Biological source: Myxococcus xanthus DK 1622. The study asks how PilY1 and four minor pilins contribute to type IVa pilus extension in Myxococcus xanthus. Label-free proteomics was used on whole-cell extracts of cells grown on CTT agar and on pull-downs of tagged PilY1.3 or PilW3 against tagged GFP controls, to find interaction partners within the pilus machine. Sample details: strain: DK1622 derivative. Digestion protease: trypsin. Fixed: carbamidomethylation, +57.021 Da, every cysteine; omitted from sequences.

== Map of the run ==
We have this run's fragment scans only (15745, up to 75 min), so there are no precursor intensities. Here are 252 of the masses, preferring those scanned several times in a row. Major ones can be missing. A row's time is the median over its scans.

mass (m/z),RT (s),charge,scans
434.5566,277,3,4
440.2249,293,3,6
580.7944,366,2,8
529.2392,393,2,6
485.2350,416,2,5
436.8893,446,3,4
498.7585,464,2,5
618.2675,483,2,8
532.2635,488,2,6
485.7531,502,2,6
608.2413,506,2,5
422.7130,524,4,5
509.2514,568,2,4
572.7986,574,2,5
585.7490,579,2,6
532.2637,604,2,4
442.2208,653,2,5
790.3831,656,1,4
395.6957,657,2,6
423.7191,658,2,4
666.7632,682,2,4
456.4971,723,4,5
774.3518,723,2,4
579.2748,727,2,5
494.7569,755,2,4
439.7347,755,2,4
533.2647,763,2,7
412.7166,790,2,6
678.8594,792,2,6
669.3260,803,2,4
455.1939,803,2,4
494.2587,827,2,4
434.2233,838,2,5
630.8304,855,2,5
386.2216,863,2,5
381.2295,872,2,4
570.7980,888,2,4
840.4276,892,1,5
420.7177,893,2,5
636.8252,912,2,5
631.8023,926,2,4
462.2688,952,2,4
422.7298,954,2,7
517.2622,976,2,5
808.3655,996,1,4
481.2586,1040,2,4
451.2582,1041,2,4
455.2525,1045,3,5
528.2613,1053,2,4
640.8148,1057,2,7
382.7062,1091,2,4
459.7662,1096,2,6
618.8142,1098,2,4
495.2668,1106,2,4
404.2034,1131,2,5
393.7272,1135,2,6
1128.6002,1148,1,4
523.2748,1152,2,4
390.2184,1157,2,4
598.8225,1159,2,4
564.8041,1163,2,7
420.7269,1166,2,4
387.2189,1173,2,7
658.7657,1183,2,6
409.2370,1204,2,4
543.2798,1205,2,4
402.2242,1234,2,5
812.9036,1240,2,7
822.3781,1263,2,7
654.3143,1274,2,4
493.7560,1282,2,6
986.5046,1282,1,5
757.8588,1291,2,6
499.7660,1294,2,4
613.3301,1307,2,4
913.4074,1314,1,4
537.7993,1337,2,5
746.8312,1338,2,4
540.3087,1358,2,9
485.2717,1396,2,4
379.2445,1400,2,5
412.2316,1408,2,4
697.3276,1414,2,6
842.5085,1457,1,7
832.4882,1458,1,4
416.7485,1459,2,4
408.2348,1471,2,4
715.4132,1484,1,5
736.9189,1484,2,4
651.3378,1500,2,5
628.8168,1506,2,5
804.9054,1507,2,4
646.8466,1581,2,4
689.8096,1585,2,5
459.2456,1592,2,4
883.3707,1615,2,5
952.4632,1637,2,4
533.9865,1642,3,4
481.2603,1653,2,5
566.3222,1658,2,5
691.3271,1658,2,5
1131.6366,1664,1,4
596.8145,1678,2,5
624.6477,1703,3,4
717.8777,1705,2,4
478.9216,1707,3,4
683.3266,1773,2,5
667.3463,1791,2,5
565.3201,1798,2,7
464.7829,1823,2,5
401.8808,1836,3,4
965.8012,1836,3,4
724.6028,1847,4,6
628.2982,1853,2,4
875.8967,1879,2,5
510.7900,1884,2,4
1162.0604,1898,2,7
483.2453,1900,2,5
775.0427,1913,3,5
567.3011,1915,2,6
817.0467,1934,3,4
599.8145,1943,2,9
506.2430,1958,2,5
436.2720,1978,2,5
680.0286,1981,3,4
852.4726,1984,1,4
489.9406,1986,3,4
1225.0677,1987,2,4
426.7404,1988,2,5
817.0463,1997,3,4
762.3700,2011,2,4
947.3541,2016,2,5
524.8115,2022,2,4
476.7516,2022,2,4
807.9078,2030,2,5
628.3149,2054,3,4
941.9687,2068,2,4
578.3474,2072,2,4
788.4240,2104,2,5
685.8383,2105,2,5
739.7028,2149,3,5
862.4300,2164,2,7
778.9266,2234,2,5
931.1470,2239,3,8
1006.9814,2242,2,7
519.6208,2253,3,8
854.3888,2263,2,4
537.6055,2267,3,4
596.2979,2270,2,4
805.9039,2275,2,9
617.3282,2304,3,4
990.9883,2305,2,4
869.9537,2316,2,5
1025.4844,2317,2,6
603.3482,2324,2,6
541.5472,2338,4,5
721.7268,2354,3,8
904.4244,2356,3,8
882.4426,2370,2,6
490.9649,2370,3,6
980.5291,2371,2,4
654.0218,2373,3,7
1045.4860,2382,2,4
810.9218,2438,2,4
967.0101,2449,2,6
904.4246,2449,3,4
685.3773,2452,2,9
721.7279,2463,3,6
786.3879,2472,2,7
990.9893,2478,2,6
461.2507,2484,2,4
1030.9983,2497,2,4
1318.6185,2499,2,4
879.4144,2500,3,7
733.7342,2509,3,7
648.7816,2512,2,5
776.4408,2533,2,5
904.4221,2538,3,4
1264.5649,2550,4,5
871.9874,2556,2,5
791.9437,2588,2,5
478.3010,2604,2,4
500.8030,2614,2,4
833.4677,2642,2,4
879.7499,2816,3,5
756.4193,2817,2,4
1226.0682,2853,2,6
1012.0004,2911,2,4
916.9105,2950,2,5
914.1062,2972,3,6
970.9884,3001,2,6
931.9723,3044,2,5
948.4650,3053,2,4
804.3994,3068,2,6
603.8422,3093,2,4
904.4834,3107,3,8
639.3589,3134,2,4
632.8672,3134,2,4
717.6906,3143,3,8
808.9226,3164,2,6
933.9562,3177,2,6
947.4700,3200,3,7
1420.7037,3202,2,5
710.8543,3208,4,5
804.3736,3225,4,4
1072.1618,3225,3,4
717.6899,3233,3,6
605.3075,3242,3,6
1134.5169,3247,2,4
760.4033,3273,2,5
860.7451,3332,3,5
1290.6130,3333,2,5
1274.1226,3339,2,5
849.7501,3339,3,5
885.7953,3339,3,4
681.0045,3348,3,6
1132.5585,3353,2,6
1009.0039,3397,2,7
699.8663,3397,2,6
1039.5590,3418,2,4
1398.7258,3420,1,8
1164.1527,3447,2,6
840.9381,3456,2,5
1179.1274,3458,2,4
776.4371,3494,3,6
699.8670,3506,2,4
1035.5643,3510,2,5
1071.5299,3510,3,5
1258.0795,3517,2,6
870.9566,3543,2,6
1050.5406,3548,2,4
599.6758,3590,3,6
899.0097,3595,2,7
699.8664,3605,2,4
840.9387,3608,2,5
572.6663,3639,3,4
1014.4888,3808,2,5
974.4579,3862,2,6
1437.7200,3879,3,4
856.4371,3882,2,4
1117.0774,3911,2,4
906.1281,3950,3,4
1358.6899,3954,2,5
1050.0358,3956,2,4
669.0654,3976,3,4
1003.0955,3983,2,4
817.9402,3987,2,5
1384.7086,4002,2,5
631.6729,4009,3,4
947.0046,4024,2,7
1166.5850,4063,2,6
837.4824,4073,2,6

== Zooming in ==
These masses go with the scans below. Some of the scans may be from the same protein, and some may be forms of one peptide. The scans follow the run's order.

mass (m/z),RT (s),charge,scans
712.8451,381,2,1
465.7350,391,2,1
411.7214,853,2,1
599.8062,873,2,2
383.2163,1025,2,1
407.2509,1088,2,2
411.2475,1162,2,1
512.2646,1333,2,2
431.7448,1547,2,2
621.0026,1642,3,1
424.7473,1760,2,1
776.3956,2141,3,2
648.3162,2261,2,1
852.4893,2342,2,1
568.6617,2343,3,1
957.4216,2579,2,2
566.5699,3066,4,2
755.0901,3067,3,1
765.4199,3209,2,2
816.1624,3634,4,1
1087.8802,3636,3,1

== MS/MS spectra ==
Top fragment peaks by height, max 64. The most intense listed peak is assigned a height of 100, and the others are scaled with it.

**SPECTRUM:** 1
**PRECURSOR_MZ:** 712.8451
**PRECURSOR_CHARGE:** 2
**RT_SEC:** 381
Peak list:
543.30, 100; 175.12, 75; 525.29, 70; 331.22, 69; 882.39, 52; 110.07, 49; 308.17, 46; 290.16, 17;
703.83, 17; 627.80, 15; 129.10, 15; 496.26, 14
Likeliest peptide: GLHSTGDVDPDRR
Estimated probability: 99%
Other candidates: nothing close
From: Phosphoenolpyruvate carboxykinase [GTP] (pckG, Q1DCV2)
Fragment annotation: y(4) 543.30, y(1) 175.12, y(4)-H2O 525.29, y(2) 331.22, b(9) 882.39, immonium H 110.07, b(3) 308.17, b(3)-H2O 290.16, y(11)++ 627.80, b(5) 496.26

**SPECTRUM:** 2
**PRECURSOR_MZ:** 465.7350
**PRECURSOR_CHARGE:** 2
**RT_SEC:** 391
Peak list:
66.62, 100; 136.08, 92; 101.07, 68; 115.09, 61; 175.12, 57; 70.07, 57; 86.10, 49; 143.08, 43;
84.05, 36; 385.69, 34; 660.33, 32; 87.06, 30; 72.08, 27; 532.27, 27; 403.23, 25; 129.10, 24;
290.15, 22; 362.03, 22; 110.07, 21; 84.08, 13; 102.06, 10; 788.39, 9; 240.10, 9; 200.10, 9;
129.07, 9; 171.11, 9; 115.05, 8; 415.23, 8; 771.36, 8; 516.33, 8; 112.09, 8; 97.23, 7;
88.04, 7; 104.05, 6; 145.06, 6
Likeliest peptide: AAQQELDR
Estimated probability: 99%
Other candidates: nothing close
From: FHA domain protein (MXAN_1361, Q1DCK5)
Fragment annotation: immonium Q 101.07, a(2) 115.09, y(1) 175.12, immonium L/I 86.10, b(2) 143.08, immonium E-H2O 84.05, y(6)-H2O++ 385.69, y(5) 660.33, y(4) 532.27, y(3) 403.23, y(2) 290.15, immonium E 102.06, y(6) 788.39, y(6)-NH3 771.36, immonium R-NH3 112.09, immonium D 88.04

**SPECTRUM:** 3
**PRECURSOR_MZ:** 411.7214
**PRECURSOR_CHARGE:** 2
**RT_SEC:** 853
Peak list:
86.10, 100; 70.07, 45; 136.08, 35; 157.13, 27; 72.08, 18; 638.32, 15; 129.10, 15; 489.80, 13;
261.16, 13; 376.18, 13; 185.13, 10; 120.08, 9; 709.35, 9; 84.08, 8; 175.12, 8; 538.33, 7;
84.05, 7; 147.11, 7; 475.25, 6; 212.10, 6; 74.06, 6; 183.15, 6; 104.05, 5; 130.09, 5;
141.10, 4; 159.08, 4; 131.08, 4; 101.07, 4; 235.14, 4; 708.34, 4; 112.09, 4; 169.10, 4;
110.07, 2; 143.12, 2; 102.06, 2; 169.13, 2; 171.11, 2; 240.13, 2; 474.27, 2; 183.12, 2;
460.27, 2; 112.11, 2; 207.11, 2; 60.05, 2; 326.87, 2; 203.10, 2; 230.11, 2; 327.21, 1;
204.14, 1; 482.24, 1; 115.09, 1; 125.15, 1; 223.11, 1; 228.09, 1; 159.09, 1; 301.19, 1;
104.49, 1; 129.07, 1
Likeliest peptide: LAYVDGGK
Estimated probability: 99%
Other candidates: nothing close
From: Adventurous gliding motility protein AglU (aglU, Q1D806)
Fragment annotation: immonium L/I 86.10, immonium Y 136.08, a(2) 157.13, immonium V 72.08, y(6) 638.32, y(1)-H2O 129.10, y(3) 261.16, y(4) 376.18, b(2) 185.13, y(7) 709.35, immonium K-NH3 84.08, y(1) 147.11, y(5) 475.25, y(1)-NH3 130.09, y(2) 204.14

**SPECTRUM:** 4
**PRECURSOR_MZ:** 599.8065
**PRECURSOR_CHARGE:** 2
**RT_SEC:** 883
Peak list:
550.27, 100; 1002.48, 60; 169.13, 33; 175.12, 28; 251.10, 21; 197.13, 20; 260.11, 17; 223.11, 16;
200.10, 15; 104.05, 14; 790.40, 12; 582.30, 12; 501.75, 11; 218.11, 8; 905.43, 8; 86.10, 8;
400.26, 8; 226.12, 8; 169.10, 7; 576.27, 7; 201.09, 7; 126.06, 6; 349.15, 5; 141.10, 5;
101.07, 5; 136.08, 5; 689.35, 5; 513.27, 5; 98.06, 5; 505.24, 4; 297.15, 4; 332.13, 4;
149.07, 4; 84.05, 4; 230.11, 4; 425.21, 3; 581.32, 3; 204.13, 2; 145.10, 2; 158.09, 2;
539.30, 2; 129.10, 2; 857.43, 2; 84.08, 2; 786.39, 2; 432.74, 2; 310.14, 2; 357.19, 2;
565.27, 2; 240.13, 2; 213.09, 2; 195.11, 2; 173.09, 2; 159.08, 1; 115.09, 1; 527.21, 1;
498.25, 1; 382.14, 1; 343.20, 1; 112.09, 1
Likeliest peptide: VPPDTLASQDR
Estimated probability: 99%
Other candidates: nothing close
From: FHA domain protein (MXAN_1361, Q1DCK5)
Fragment annotation: y(10)++ 550.27, y(9) 1002.48, a(2) 169.13, y(1) 175.12, b(2) 197.13, y(7) 790.40, y(9)++ 501.75, y(8) 905.43, immonium L/I 86.10, y(5) 576.27, immonium Q 101.07, y(6) 689.35, y(4) 505.24, immonium Q-NH3 84.05, y(1)-NH3 158.09, int. PPD 310.14, int. PD 213.09, int. PP 195.11, int. AS 159.08, immonium R-NH3 112.09

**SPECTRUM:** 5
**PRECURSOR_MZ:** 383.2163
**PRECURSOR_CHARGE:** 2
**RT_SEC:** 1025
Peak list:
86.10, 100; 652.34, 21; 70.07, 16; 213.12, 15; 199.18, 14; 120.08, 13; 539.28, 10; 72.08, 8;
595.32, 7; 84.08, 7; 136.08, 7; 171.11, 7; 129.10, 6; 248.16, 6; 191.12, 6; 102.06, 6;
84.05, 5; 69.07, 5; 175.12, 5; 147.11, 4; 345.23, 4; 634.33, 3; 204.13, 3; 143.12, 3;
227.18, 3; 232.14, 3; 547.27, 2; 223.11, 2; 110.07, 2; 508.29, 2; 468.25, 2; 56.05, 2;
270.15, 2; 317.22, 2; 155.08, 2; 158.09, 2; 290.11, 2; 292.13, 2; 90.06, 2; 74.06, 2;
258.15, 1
Likeliest peptide: IGSYLGR
Estimated probability: 99%
Other candidates: nothing close
From: Phosphoenolpyruvate carboxykinase [GTP] (pckG, Q1DCV2)
Fragment annotation: immonium L/I 86.10, y(6) 652.34, y(5) 595.32, immonium Y 136.08, b(2) 171.11, y(1) 175.12, y(3) 345.23, y(6)-H2O 634.33, a(2) 143.12, y(2) 232.14, y(4) 508.29, y(1)-NH3 158.09, b(3) 258.15

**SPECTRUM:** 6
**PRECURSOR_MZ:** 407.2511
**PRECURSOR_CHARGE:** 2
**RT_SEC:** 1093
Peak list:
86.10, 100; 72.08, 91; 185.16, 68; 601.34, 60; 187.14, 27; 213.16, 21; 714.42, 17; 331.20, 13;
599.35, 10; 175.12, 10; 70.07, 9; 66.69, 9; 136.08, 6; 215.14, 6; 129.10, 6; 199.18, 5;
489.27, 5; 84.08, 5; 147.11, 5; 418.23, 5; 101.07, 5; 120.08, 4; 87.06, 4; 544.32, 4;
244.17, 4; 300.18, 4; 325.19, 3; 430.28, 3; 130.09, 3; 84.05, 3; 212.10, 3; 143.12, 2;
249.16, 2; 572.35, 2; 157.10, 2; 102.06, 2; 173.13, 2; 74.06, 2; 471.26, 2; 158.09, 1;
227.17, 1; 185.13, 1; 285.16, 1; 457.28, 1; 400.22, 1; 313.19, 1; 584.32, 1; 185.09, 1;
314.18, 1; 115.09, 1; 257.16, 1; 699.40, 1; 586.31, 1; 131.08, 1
Likeliest peptide: VLGNVGVR
Estimated probability: 99%
Other candidates: nothing close
From: OmpA domain protein (MXAN_2090, Q1DAK4)
Fragment annotation: immonium L/I 86.10, immonium V 72.08, a(2) 185.16, y(6) 601.34, b(2) 213.16, y(7) 714.42, y(1) 175.12, int. VG-CO 129.10, immonium N 87.06, y(5) 544.32, y(4) 430.28, int. VG 157.10, y(1)-NH3 158.09, int. LGN 285.16, y(6)-NH3 584.32, y(3)-NH3 314.18, y(2)-NH3 257.16

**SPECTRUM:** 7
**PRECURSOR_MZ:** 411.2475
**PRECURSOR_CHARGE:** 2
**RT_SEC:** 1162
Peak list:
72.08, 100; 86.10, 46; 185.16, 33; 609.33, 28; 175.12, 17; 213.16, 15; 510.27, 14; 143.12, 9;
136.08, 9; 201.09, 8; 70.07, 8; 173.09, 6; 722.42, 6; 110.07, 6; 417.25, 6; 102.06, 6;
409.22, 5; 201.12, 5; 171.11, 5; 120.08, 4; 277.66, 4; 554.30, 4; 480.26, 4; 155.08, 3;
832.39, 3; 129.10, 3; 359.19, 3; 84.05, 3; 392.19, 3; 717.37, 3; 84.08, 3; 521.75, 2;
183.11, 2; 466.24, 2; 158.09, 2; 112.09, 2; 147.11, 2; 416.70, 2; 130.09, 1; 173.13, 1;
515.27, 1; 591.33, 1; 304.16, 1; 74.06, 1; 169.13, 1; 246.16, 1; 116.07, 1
Likeliest peptide: VLVTYAR
Estimated probability: 99%
Other candidates: nothing close
From: Adventurous gliding motility protein AglU (aglU, Q1D806)
Fragment annotation: immonium V 72.08, immonium L/I 86.10, a(2) 185.16, y(5) 609.33, y(1) 175.12, b(2) 213.16, y(4) 510.27, immonium Y 136.08, y(6) 722.42, y(3) 409.22, int. VT 201.12, y(3)-NH3 392.19, int. VT-H2O 183.11, y(1)-NH3 158.09, immonium R-NH3 112.09, int. VT-CO 173.13, y(5)-H2O 591.33, immonium T 74.06, y(2) 246.16

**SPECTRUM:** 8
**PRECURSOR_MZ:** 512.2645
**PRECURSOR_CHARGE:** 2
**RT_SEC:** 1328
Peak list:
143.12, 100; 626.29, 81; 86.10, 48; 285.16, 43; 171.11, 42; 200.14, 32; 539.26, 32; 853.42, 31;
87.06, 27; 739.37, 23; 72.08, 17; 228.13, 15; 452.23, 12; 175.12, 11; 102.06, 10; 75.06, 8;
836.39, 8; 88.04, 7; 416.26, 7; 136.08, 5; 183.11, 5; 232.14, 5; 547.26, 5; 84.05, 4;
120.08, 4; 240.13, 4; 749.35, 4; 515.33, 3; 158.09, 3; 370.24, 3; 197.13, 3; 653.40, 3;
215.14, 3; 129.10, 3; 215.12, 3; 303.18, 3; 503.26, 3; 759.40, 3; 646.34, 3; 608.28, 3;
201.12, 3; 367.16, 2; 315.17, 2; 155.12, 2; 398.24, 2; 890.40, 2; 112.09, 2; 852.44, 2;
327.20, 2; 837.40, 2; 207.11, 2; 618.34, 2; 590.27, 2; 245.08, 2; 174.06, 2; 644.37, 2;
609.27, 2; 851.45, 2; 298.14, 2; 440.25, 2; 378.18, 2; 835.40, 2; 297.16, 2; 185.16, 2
Likeliest peptide: GINLSSGYGR
Estimated probability: 99%
Other candidates: nothing close
From: OmpA domain protein (MXAN_2090, Q1DAK4)
Fragment annotation: a(2) 143.12, y(6) 626.29, immonium L/I 86.10, b(3) 285.16, b(2) 171.11, int. IN-CO 200.14, y(5) 539.26, y(8) 853.42, immonium N 87.06, y(7) 739.37, int. IN 228.13, y(4) 452.23, y(1) 175.12, y(8)-NH3 836.39, immonium Y 136.08, int. LS-H2O 183.11, y(2) 232.14, y(1)-NH3 158.09, a(4) 370.24, y(2)-NH3 215.12, prec-H2O++ 503.26, y(6)-H2O 608.28, int. LS 201.12, int. NLS 315.17, b(4) 398.24, immonium R-NH3 112.09, y(6)-NH3 609.27, y(3)-NH3 378.18, y(8)-H2O 835.40, int. NLS-H2O 297.16

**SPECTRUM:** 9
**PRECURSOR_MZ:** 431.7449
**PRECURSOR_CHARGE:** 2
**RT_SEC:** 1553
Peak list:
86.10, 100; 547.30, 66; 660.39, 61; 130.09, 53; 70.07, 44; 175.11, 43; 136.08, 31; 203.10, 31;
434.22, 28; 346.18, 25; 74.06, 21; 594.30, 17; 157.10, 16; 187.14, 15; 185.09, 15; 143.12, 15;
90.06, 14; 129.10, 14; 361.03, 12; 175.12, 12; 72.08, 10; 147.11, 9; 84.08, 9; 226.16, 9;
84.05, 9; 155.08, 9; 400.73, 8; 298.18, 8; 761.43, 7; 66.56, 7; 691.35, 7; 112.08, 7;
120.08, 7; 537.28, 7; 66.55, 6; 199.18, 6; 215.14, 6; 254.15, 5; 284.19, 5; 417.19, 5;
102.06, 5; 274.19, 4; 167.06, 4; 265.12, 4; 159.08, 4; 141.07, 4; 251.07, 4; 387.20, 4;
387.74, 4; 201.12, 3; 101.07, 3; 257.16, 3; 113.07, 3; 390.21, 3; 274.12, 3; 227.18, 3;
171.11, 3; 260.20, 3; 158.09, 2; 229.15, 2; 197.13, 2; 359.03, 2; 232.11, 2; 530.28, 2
Likeliest peptide: no confident match

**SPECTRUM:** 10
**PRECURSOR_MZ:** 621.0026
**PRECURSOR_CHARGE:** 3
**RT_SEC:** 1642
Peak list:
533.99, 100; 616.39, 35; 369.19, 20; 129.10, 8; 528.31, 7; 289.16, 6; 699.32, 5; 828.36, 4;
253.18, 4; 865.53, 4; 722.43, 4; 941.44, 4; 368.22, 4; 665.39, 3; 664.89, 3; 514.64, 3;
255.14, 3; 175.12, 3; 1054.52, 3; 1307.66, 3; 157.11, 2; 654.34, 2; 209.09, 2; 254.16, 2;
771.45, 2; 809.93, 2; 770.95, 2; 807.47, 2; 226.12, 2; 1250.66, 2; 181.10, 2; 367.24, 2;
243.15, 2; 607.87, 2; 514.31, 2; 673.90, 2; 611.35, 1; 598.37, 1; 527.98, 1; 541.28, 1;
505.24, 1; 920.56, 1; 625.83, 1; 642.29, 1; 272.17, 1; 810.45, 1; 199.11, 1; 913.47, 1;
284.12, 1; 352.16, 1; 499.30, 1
Likeliest peptide: KNPTLGPVLIEGHTDNR
Estimated probability: 99%
Other candidates: nothing close
From: OmpA domain protein (MXAN_2090, Q1DAK4)
Fragment annotation: y(2) 289.16, y(6) 699.32, y(7) 828.36, y(8) 941.44, y(1) 175.12, y(9) 1054.52, y(12) 1307.66, y(1)-H2O 157.11, y(12)++ 654.34, y(15)++ 809.93, b(8) 807.47, b(2)-NH3 226.12, y(11) 1250.66, b(2) 243.15, b(6) 611.35, y(4) 505.24, b(9) 920.56, y(11)++ 625.83, y(5) 642.29

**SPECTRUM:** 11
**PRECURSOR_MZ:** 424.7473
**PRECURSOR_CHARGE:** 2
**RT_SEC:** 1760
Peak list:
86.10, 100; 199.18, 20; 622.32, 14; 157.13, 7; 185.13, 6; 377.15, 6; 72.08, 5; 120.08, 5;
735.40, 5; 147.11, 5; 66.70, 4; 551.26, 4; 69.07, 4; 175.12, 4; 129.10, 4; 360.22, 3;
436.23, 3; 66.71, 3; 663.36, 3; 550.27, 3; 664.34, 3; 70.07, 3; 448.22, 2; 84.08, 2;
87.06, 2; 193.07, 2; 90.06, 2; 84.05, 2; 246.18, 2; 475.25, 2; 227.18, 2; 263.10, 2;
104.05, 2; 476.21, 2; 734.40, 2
Likeliest peptide: IIFDNVK
Estimated probability: 99%
Other candidates: nothing close
From: FHA domain protein (MXAN_1361, Q1DCK5)
Fragment annotation: immonium L/I 86.10, a(2) 199.18, y(5) 622.32, int. FDN 377.15, immonium V 72.08, immonium F 120.08, y(6) 735.40, y(1) 147.11, y(1)-H2O 129.10, y(3) 360.22, immonium K-NH3 84.08, immonium N 87.06, y(2) 246.18, y(4) 475.25, b(2) 227.18, int. FD 263.10, int. FDNV 476.21

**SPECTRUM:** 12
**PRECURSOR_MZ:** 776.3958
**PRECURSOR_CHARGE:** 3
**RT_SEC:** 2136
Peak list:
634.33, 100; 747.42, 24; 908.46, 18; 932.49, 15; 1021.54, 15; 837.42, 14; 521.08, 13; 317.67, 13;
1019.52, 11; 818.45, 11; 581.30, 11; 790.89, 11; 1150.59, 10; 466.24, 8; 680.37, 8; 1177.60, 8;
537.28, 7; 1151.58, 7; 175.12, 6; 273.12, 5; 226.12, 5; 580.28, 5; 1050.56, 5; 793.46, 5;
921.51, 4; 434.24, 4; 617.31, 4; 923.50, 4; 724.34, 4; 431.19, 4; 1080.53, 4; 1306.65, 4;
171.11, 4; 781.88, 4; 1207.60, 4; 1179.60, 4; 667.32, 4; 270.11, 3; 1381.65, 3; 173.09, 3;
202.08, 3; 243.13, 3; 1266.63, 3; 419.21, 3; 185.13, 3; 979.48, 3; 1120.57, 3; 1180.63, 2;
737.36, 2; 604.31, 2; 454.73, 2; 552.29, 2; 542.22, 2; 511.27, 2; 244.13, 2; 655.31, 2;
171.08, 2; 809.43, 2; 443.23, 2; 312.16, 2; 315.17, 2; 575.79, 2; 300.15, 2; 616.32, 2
Likeliest peptide: ATAAQHSGIALEGTSNALPAGSFR
Estimated probability: 99%
Other candidates: nothing close
From: OmpA domain protein (MXAN_2090, Q1DAK4)
Fragment annotation: y(6) 634.33, y(7) 747.42, b(10) 908.46, y(9) 932.49, b(11) 1021.54, b(9) 837.42, y(6)++ 317.67, y(10) 1019.52, y(8) 818.45, b(17)++ 790.89, b(12) 1150.59, y(4) 466.24, y(12) 1177.60, y(5) 537.28, y(1) 175.12, int. SNA 273.12, b(3)-H2O 226.12, b(6) 580.28, y(6)-NH3 617.31, b(8) 724.34, y(13) 1306.65, int. GI 171.11, b(17)-H2O++ 781.88, b(13) 1207.60, b(7) 667.32, b(2) 173.09, int. SN 202.08, int. LE 243.13, b(9)++ 419.21, int. IA 185.13, y(11) 1120.57, y(15)-NH3++ 737.36, b(13)++ 604.31, b(10)++ 454.73, a(6) 552.29, b(11)++ 511.27, b(3) 244.13, a(9) 809.43, b(5) 443.23, b(4) 315.17, b(12)++ 575.79, int. LEG 300.15, y(6)-H2O 616.32

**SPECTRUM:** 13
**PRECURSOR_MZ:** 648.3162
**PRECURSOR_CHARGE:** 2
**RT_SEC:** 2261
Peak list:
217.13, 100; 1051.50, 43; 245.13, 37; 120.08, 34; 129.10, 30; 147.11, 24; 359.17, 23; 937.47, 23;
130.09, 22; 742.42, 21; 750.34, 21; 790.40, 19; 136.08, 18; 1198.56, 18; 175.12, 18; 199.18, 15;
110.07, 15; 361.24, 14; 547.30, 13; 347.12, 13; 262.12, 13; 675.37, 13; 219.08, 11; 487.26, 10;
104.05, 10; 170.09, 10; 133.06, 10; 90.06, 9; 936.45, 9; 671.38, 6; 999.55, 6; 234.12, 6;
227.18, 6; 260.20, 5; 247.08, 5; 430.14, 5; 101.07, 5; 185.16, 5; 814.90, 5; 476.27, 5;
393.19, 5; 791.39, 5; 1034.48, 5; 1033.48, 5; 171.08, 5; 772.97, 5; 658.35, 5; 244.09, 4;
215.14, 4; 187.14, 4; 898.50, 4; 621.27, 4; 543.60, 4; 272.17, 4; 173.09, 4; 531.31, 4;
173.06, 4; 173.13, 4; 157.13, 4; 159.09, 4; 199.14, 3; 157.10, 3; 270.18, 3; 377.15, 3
Likeliest peptide: PFNFDQADTLK
Estimated probability: 99%
Other candidates: nothing close
From: OmpA domain protein (MXAN_2090, Q1DAK4)
Fragment annotation: a(2) 217.13, y(9) 1051.50, b(2) 245.13, immonium F 120.08, y(1)-H2O 129.10, y(1) 147.11, b(3) 359.17, y(8) 937.47, y(1)-NH3 130.09, y(7) 790.40, y(3) 361.24, y(5) 547.30, int. FN 262.12, y(6) 675.37, int. FN-CO 234.12, y(2) 260.20, immonium Q 101.07, y(4) 476.27, y(9)-NH3 1034.48, y(6)-NH3 658.35, int. DQ 244.09, int. TL 215.14, int. TL-CO 187.14, b(5) 621.27

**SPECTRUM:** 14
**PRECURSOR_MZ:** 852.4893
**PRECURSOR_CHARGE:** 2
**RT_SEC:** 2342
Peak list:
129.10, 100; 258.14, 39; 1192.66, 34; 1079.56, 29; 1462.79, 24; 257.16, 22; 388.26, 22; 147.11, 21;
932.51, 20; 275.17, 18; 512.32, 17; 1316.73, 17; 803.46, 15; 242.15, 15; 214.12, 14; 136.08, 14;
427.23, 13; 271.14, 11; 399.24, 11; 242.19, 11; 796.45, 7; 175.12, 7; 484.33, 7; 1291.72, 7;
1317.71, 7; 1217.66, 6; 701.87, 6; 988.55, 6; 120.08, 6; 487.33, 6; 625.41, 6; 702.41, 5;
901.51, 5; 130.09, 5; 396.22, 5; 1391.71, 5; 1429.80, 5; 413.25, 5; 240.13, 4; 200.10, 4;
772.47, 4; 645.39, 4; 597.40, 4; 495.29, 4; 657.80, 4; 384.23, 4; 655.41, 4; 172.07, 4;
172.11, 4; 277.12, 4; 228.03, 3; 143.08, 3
Likeliest peptide: IKGNVLFETGSAVIQK
Estimated probability: 99%
Other candidates: nothing close
From: OmpA domain protein (MXAN_2090, Q1DAK4)
Fragment annotation: y(1)-H2O 129.10, y(2)-NH3 258.14, y(11) 1192.66, y(10) 1079.56, y(14) 1462.79, y(2)-H2O 257.16, y(3) 388.26, y(1) 147.11, y(9) 932.51, y(2) 275.17, b(5) 512.32, b(13) 1316.73, y(8) 803.46, int. IQ 242.15, int. NV 214.12, int. GNV 271.14, int. KGNV 399.24, b(2) 242.19, a(5) 484.33, y(12) 1291.72, b(12) 1217.66, immonium F 120.08, y(4) 487.33, b(6) 625.41, y(7) 702.41, b(8) 901.51, y(1)-NH3 130.09, b(4)-NH3 396.22, b(14) 1429.80, b(4) 413.25, b(7) 772.47, y(6) 645.39, b(5)-NH3 495.29, int. GNVL 384.23, int. GN 172.07, int. FE 277.12

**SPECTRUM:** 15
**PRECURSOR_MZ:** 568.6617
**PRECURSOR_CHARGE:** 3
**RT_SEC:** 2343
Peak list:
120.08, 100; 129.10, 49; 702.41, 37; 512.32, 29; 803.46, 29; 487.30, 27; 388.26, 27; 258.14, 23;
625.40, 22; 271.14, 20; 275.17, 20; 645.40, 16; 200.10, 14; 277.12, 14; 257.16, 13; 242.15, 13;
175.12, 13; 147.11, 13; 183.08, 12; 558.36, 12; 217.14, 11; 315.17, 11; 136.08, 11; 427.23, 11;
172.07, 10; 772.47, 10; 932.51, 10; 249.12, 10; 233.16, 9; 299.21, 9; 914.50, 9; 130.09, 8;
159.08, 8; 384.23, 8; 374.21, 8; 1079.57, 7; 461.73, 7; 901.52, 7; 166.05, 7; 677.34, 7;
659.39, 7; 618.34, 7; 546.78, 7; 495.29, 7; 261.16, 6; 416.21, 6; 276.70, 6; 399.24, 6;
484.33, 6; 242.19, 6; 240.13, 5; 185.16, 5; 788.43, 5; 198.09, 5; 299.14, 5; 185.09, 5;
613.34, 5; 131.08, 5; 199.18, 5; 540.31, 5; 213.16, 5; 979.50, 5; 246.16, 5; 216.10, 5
The same neutral mass as scan 14, in a different charge state and at about the same time. The peaks in common include scan 14's y(1), y(2), y(3), y(6), y(7), y(8), y(9) and y(10).
Likeliest peptide: IKGNVLFETGSAVIQK
Estimated probability: 99%
Other candidates: nothing close
From: OmpA domain protein (MXAN_2090, Q1DAK4)
Fragment annotation: immonium F 120.08, y(1)-H2O 129.10, y(7) 702.41, b(5) 512.32, y(8) 803.46, y(3) 388.26, y(2)-NH3 258.14, b(6) 625.40, int. GNV 271.14, y(2) 275.17, y(6) 645.40, int. FE 277.12, y(2)-H2O 257.16, int. IQ 242.15, y(1) 147.11, y(5) 558.36, int. GSAV 315.17, int. GN 172.07, b(7) 772.47, y(9) 932.51, int. FE-CO 249.12, int. LF-CO 233.16, b(3) 299.21, y(9)-H2O 914.50, y(1)-NH3 130.09, int. TG 159.08, int. GNVL 384.23, y(10) 1079.57, b(8) 901.52, b(5)-NH3 495.29, int. LF 261.16, int. KGNV 399.24, a(5) 484.33, b(2) 242.19, int. VL-CO 185.16, int. GSA-H2O 198.09, int. TG-CO 131.08, int. VL 213.16, int. GSA 216.10

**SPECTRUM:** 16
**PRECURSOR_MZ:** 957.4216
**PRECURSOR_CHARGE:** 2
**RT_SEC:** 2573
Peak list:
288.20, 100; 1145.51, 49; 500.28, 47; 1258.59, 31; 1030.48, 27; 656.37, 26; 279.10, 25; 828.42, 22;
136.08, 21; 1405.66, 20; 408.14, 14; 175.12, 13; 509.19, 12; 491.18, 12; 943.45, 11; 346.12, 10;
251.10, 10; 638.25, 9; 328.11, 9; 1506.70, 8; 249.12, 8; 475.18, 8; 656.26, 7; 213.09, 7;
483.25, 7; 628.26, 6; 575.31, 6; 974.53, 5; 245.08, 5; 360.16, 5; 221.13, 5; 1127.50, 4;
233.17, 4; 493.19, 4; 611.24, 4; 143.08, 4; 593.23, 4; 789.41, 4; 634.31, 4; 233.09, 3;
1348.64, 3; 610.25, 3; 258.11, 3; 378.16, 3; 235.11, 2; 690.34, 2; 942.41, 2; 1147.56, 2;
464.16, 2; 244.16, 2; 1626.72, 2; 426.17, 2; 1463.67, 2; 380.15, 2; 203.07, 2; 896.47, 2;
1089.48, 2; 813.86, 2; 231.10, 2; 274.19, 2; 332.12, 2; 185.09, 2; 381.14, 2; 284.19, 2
Likeliest peptide: YDETFIDSDGDGVPDIR
Estimated probability: 99%
Other candidates: nothing close
From: OmpA domain protein (MXAN_2090, Q1DAK4)
Fragment annotation: y(2) 288.20, y(11) 1145.51, y(4) 500.28, y(12) 1258.59, y(10) 1030.48, y(6) 656.37, b(2) 279.10, y(8) 828.42, immonium Y 136.08, y(13) 1405.66, b(3) 408.14, y(1) 175.12, b(4) 509.19, b(4)-H2O 491.18, y(9) 943.45, int. DET 346.12, a(2) 251.10, b(5)-H2O 638.25, int. DET-H2O 328.11, y(14) 1506.70, int. TF 249.12, b(5) 656.26, int. PD 213.09, y(4)-NH3 483.25, a(5) 628.26, int. DE 245.08, int. ETF-H2O 360.16, int. TF-CO 221.13, y(11)-H2O 1127.50, int. DETF 493.19, int. ETF 378.16, a(3) 380.15, int. DS 203.07, int. ET 231.10, int. PD-CO 185.09

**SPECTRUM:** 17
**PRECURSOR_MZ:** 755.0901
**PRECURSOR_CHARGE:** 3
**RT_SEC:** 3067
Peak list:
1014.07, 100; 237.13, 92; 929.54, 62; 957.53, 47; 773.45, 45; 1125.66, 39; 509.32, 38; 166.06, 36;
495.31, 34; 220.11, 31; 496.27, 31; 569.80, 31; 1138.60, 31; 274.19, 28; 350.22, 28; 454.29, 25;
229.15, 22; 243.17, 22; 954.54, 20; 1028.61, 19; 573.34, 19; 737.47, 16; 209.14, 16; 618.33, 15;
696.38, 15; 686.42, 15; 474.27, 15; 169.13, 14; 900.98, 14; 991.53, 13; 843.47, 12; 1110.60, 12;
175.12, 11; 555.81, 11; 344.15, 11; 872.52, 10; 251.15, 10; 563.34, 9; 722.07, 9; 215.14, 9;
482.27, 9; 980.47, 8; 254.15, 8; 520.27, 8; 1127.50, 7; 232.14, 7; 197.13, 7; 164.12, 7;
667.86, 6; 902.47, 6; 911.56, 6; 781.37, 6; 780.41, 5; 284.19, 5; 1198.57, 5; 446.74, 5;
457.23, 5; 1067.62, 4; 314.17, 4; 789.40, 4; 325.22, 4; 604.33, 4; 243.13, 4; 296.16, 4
Likeliest peptide: VHLLDREQFPVGVSLVAEVR
Estimated probability: 99%
Other candidates: nothing close
From: OmpA domain protein (MXAN_2090, Q1DAK4)
Fragment annotation: y(18)++ 1014.07, b(2) 237.13, y(9) 929.54, y(17)++ 957.53, y(7) 773.45, y(11) 1125.66, b(8)++ 496.27, b(9)++ 569.80, b(9) 1138.60, y(2) 274.19, b(3) 350.22, y(10) 1028.61, y(5) 573.34, a(2) 209.14, b(10)++ 618.33, b(12)++ 696.38, y(6) 686.42, y(4) 474.27, int. PV-CO 169.13, y(16)++ 900.98, b(8) 991.53, y(15)++ 843.47, a(9) 1110.60, y(1) 175.12, y(8) 872.52, int. HL 251.15, y(11)++ 563.34, y(19)+++ 722.07, int. PVG 254.15, int. PV 197.13, b(11)++ 667.86, b(14)-H2O++ 780.41

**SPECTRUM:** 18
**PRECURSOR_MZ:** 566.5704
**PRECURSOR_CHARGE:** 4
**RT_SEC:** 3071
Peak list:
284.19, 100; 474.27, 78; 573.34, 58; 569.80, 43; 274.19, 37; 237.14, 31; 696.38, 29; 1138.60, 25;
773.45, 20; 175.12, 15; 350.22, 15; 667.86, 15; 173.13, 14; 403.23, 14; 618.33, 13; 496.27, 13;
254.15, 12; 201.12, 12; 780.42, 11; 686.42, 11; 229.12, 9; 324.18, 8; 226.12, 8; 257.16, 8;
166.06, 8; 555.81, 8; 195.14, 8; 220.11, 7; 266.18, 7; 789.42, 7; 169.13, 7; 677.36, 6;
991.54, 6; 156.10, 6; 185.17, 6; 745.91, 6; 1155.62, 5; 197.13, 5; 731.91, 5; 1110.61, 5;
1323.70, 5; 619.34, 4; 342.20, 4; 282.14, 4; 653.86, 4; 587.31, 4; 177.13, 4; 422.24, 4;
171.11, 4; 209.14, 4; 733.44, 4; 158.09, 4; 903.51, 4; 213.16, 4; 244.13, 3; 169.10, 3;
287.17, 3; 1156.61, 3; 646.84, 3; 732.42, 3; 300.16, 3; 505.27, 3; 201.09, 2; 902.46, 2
Same neutral mass as scan 17, in a different charge state and at about the same time. The peaks in common include scan 17's b(11)++, b(12)++, y(1), y(2), y(4), y(5), y(6) and y(7).
Likeliest peptide: VHLLDREQFPVGVSLVAEVR
Estimated probability: 99%
Other candidates: nothing close
From: OmpA domain protein (MXAN_2090, Q1DAK4)
Fragment annotation: y(4) 474.27, y(5) 573.34, b(9)++ 569.80, y(2) 274.19, b(2) 237.14, b(12)++ 696.38, b(9) 1138.60, y(7) 773.45, y(1) 175.12, b(3) 350.22, b(11)++ 667.86, int. SL-CO 173.13, y(3) 403.23, b(10)++ 618.33, b(8)++ 496.27, int. PVG 254.15, int. SL 201.12, b(14)-H2O++ 780.42, y(6) 686.42, int. LD 229.12, int. GVS-H2O 226.12, y(2)-NH3 257.16, b(14)++ 789.42, int. PV-CO 169.13, int. LV-CO 185.17, b(13)++ 745.91, int. PV 197.13, a(9) 1110.61, int. LLD 342.20, int. VAE-H2O 282.14, int. VA 171.11, a(2) 209.14, y(1)-NH3 158.09, int. LV 213.16, int. GVS 244.13, y(5)++ 287.17, int. VAE 300.16, int. AE 201.09

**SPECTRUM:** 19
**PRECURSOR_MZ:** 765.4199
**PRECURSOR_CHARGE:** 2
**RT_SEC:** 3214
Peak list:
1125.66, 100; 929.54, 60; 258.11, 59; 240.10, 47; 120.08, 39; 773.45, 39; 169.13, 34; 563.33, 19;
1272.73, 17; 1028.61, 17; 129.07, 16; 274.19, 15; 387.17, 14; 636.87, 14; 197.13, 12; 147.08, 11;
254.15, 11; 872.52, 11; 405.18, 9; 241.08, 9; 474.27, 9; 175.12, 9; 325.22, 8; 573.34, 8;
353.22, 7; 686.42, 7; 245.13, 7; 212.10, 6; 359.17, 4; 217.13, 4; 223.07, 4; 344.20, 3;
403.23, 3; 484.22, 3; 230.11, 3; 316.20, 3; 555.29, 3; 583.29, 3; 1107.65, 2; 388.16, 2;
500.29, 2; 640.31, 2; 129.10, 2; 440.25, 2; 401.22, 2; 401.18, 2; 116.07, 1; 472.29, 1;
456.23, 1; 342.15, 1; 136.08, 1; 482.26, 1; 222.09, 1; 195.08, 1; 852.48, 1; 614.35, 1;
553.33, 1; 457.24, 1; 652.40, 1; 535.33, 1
Relative to scan 17, the neutral mass is about 733.42 Da lighter. Recurring here: that scan's y(5), y(6), y(7), y(8), y(9), y(10), y(11) and y(11)++. Shifted by that mass: that scan's b(8) to 258.11 (b(2) here), b(9) to 405.18 (b(3) here).
Likeliest peptide: EQFPVGVSLVAEVR
Estimated probability: 99%
Other candidates: nothing close
From: OmpA domain protein (MXAN_2090, Q1DAK4)
Fragment annotation: y(11) 1125.66, y(9) 929.54, b(2) 258.11, b(2)-H2O 240.10, immonium F 120.08, y(7) 773.45, int. PV-CO 169.13, y(11)++ 563.33, y(12) 1272.73, y(10) 1028.61, y(2) 274.19, b(3)-H2O 387.17, y(12)++ 636.87, int. PV 197.13, int. PVG 254.15, y(8) 872.52, b(3) 405.18, b(2)-NH3 241.08, y(4) 474.27, y(1) 175.12, y(5) 573.34, int. PVGV 353.22, y(6) 686.42, int. FP 245.13, int. FP-CO 217.13, int. FPV 344.20, y(3) 403.23, b(4)-H2O 484.22, a(2) 230.11, b(5)-H2O 583.29, y(11)-H2O 1107.65, b(6)-H2O 640.31, int. PVGVS 440.25, int. FPVG 401.22, int. PVGVSL 553.33, y(4)-NH3 457.24

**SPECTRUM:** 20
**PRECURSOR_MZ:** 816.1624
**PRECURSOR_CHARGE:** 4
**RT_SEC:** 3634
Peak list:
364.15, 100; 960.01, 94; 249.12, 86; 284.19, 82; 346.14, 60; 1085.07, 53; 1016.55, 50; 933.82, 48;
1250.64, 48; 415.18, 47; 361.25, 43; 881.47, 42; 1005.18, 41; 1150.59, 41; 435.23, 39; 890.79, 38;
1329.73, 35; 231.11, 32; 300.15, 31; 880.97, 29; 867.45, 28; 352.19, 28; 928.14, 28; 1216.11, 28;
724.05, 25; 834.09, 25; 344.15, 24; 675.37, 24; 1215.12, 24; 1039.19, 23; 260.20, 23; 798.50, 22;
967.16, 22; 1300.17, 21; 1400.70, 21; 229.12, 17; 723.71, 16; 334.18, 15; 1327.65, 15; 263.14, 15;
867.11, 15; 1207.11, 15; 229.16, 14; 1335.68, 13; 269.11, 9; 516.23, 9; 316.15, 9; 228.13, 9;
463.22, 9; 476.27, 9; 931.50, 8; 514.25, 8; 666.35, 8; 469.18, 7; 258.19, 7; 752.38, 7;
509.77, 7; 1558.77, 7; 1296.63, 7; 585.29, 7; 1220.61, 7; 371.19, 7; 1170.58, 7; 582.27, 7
Compared with scan 13, the neutral mass is about 1966.00 Da heavier. The peaks in common include that scan's y(2), y(3), y(4) and y(6).
Likeliest peptide: FTDVEAVAEMHLGTPLVRPFNFDQADTLK
Estimated probability: 99%
Other candidates: nothing close
From: OmpA domain protein (MXAN_2090, Q1DAK4)
Fragment annotation: b(3) 364.15, y(17)++ 960.01, b(2) 249.12, b(3)-H2O 346.14, y(19)++ 1085.07, y(18)++ 1016.55, y(25)+++ 933.82, y(22)++ 1250.64, int. DVEA 415.18, y(3) 361.25, y(27)+++ 1005.18, y(20)++ 1150.59, a(4) 435.23, y(24)+++ 890.79, b(2)-H2O 231.11, int. VEA 300.15, y(15)++ 880.97, y(23)+++ iso1 867.45, y(19)+++ iso1 724.05, y(22)+++ 834.09, int. DVE 344.15, y(6) 675.37, y(21)++ 1215.12, b(28)+++ 1039.19, y(2) 260.20, y(23)++ 1300.17, int. VE 229.12, y(19)+++ 723.71, y(23)+++ 867.11, y(24)++ 1335.68, int. MH 269.11, int. TDV 316.15, b(4) 463.22, y(4) 476.27, y(16)++ 931.50, int. EAVA 371.19

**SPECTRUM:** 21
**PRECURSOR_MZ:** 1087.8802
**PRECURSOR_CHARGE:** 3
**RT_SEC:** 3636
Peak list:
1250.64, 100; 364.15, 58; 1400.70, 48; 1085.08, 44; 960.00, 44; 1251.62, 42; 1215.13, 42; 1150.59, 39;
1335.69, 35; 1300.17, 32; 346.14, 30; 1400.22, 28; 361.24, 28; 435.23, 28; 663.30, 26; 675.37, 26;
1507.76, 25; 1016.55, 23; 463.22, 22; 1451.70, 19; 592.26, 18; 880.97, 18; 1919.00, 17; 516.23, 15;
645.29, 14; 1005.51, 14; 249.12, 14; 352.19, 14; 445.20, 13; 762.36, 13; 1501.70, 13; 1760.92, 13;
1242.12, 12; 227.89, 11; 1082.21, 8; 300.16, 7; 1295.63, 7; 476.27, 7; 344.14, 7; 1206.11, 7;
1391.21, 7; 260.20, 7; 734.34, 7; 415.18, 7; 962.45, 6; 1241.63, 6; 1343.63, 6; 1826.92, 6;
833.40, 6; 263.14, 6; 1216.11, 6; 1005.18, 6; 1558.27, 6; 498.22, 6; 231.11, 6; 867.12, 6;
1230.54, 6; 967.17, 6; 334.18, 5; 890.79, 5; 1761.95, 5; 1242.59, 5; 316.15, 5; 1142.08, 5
The same neutral mass as scan 20, at another charge and at about the same time. Recurring here: scan 20's y(18)++, y(19)++, y(20)++, y(21)++, y(22)++, y(23)++, y(24)++ and y(27)+++.
Likeliest peptide: FTDVEAVAEMHLGTPLVRPFNFDQADTLK
Estimated probability: 99%
Other candidates: nothing close
From: OmpA domain protein (MXAN_2090, Q1DAK4)
Fragment annotation: y(22)++ 1250.64, b(3) 364.15, y(19)++ 1085.08, y(17)++ 960.00, y(21)++ 1215.13, y(20)++ 1150.59, y(24)++ 1335.69, y(23)++ 1300.17, b(3)-H2O 346.14, y(25)++ 1400.22, y(3) 361.24, a(4) 435.23, b(6) 663.30, y(6) 675.37, y(18)++ 1016.55, b(4) 463.22, b(5) 592.26, y(15)++ 880.97, y(17) 1919.00, b(6)-H2O 645.29, y(27)+++ iso1 1005.51, b(2) 249.12, int. TDVE 445.20, b(7) 762.36, b(14) 1501.70, y(15) 1760.92, y(22)-NH3++ 1242.12, prec-NH3+++ 1082.21, int. VEA 300.16, y(11) 1295.63, y(4) 476.27, int. DVE 344.14, y(21)-H2O++ 1206.11, y(25)-H2O++ 1391.21, y(2) 260.20, int. DVEA 415.18, b(9) 962.45, y(22)-H2O++ 1241.63, b(12) 1343.63, b(8) 833.40, y(27)+++ 1005.18, b(28)++ 1558.27, b(2)-H2O 231.11, b(11) 1230.54, int. TDV 316.15, y(20)-NH3++ 1142.08

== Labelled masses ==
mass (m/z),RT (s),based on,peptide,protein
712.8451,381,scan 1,GLHSTGDVDPDRR,pckG
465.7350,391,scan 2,AAQQELDR,FHA domain protein (Q1DCK5)
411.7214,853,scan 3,LAYVDGGK,aglU
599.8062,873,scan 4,VPPDTLASQDR,FHA domain protein (Q1DCK5)
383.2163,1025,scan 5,IGSYLGR,pckG
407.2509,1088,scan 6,VLGNVGVR,OmpA domain protein (Q1DAK4)
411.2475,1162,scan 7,VLVTYAR,aglU
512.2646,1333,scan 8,GINLSSGYGR,OmpA domain protein (Q1DAK4)
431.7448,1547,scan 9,unlabelled,-
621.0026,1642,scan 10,KNPTLGPVLIEGHTDNR,OmpA domain protein (Q1DAK4)
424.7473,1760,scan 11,IIFDNVK,FHA domain protein (Q1DCK5)
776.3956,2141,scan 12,ATAAQHSGIALEGTSNALPAGSFR,OmpA domain protein (Q1DAK4)
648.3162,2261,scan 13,PFNFDQADTLK,OmpA domain protein (Q1DAK4)
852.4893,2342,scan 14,IKGNVLFETGSAVIQK,OmpA domain protein (Q1DAK4)
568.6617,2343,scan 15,IKGNVLFETGSAVIQK,OmpA domain protein (Q1DAK4)
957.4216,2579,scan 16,YDETFIDSDGDGVPDIR,OmpA domain protein (Q1DAK4)
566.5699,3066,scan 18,VHLLDREQFPVGVSLVAEVR,OmpA domain protein (Q1DAK4)
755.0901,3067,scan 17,VHLLDREQFPVGVSLVAEVR,OmpA domain protein (Q1DAK4)
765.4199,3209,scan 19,EQFPVGVSLVAEVR,OmpA domain protein (Q1DAK4)
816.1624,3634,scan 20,FTDVEAVAEMHLGTPLVRPFNFDQADTLK,OmpA domain protein (Q1DAK4)
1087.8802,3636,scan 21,FTDVEAVAEMHLGTPLVRPFNFDQADTLK,OmpA domain protein (Q1DAK4)

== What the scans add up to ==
- Scans 1 and 5: 2 peptides of Phosphoenolpyruvate carboxykinase [GTP] (pckG, Q1DCV2). These scans cover residues 180-192 and 225-231 of its 597 residues.
- Scans 2, 4 and 11: 3 peptides of FHA domain protein (MXAN_1361, Q1DCK5). These scans cover residues 342-352, 371-377 and 464-471 of its 523 residues.
- Scans 3 and 7: 2 peptides of Adventurous gliding motility protein AglU (aglU, Q1D806). These scans cover residues 183-190 and 483-489 of its 547 residues.
- Scans 6, 8, 10, 12, 13, 14, 15, 16, 17, 18, 19, 20 and 21: 10 peptides of OmpA domain protein (MXAN_2090, Q1DAK4). These scans cover residues 43-66, 157-176, 212-219, 251-279, 305-314, 325-341, 495-510 and 525-541 of its 639 residues.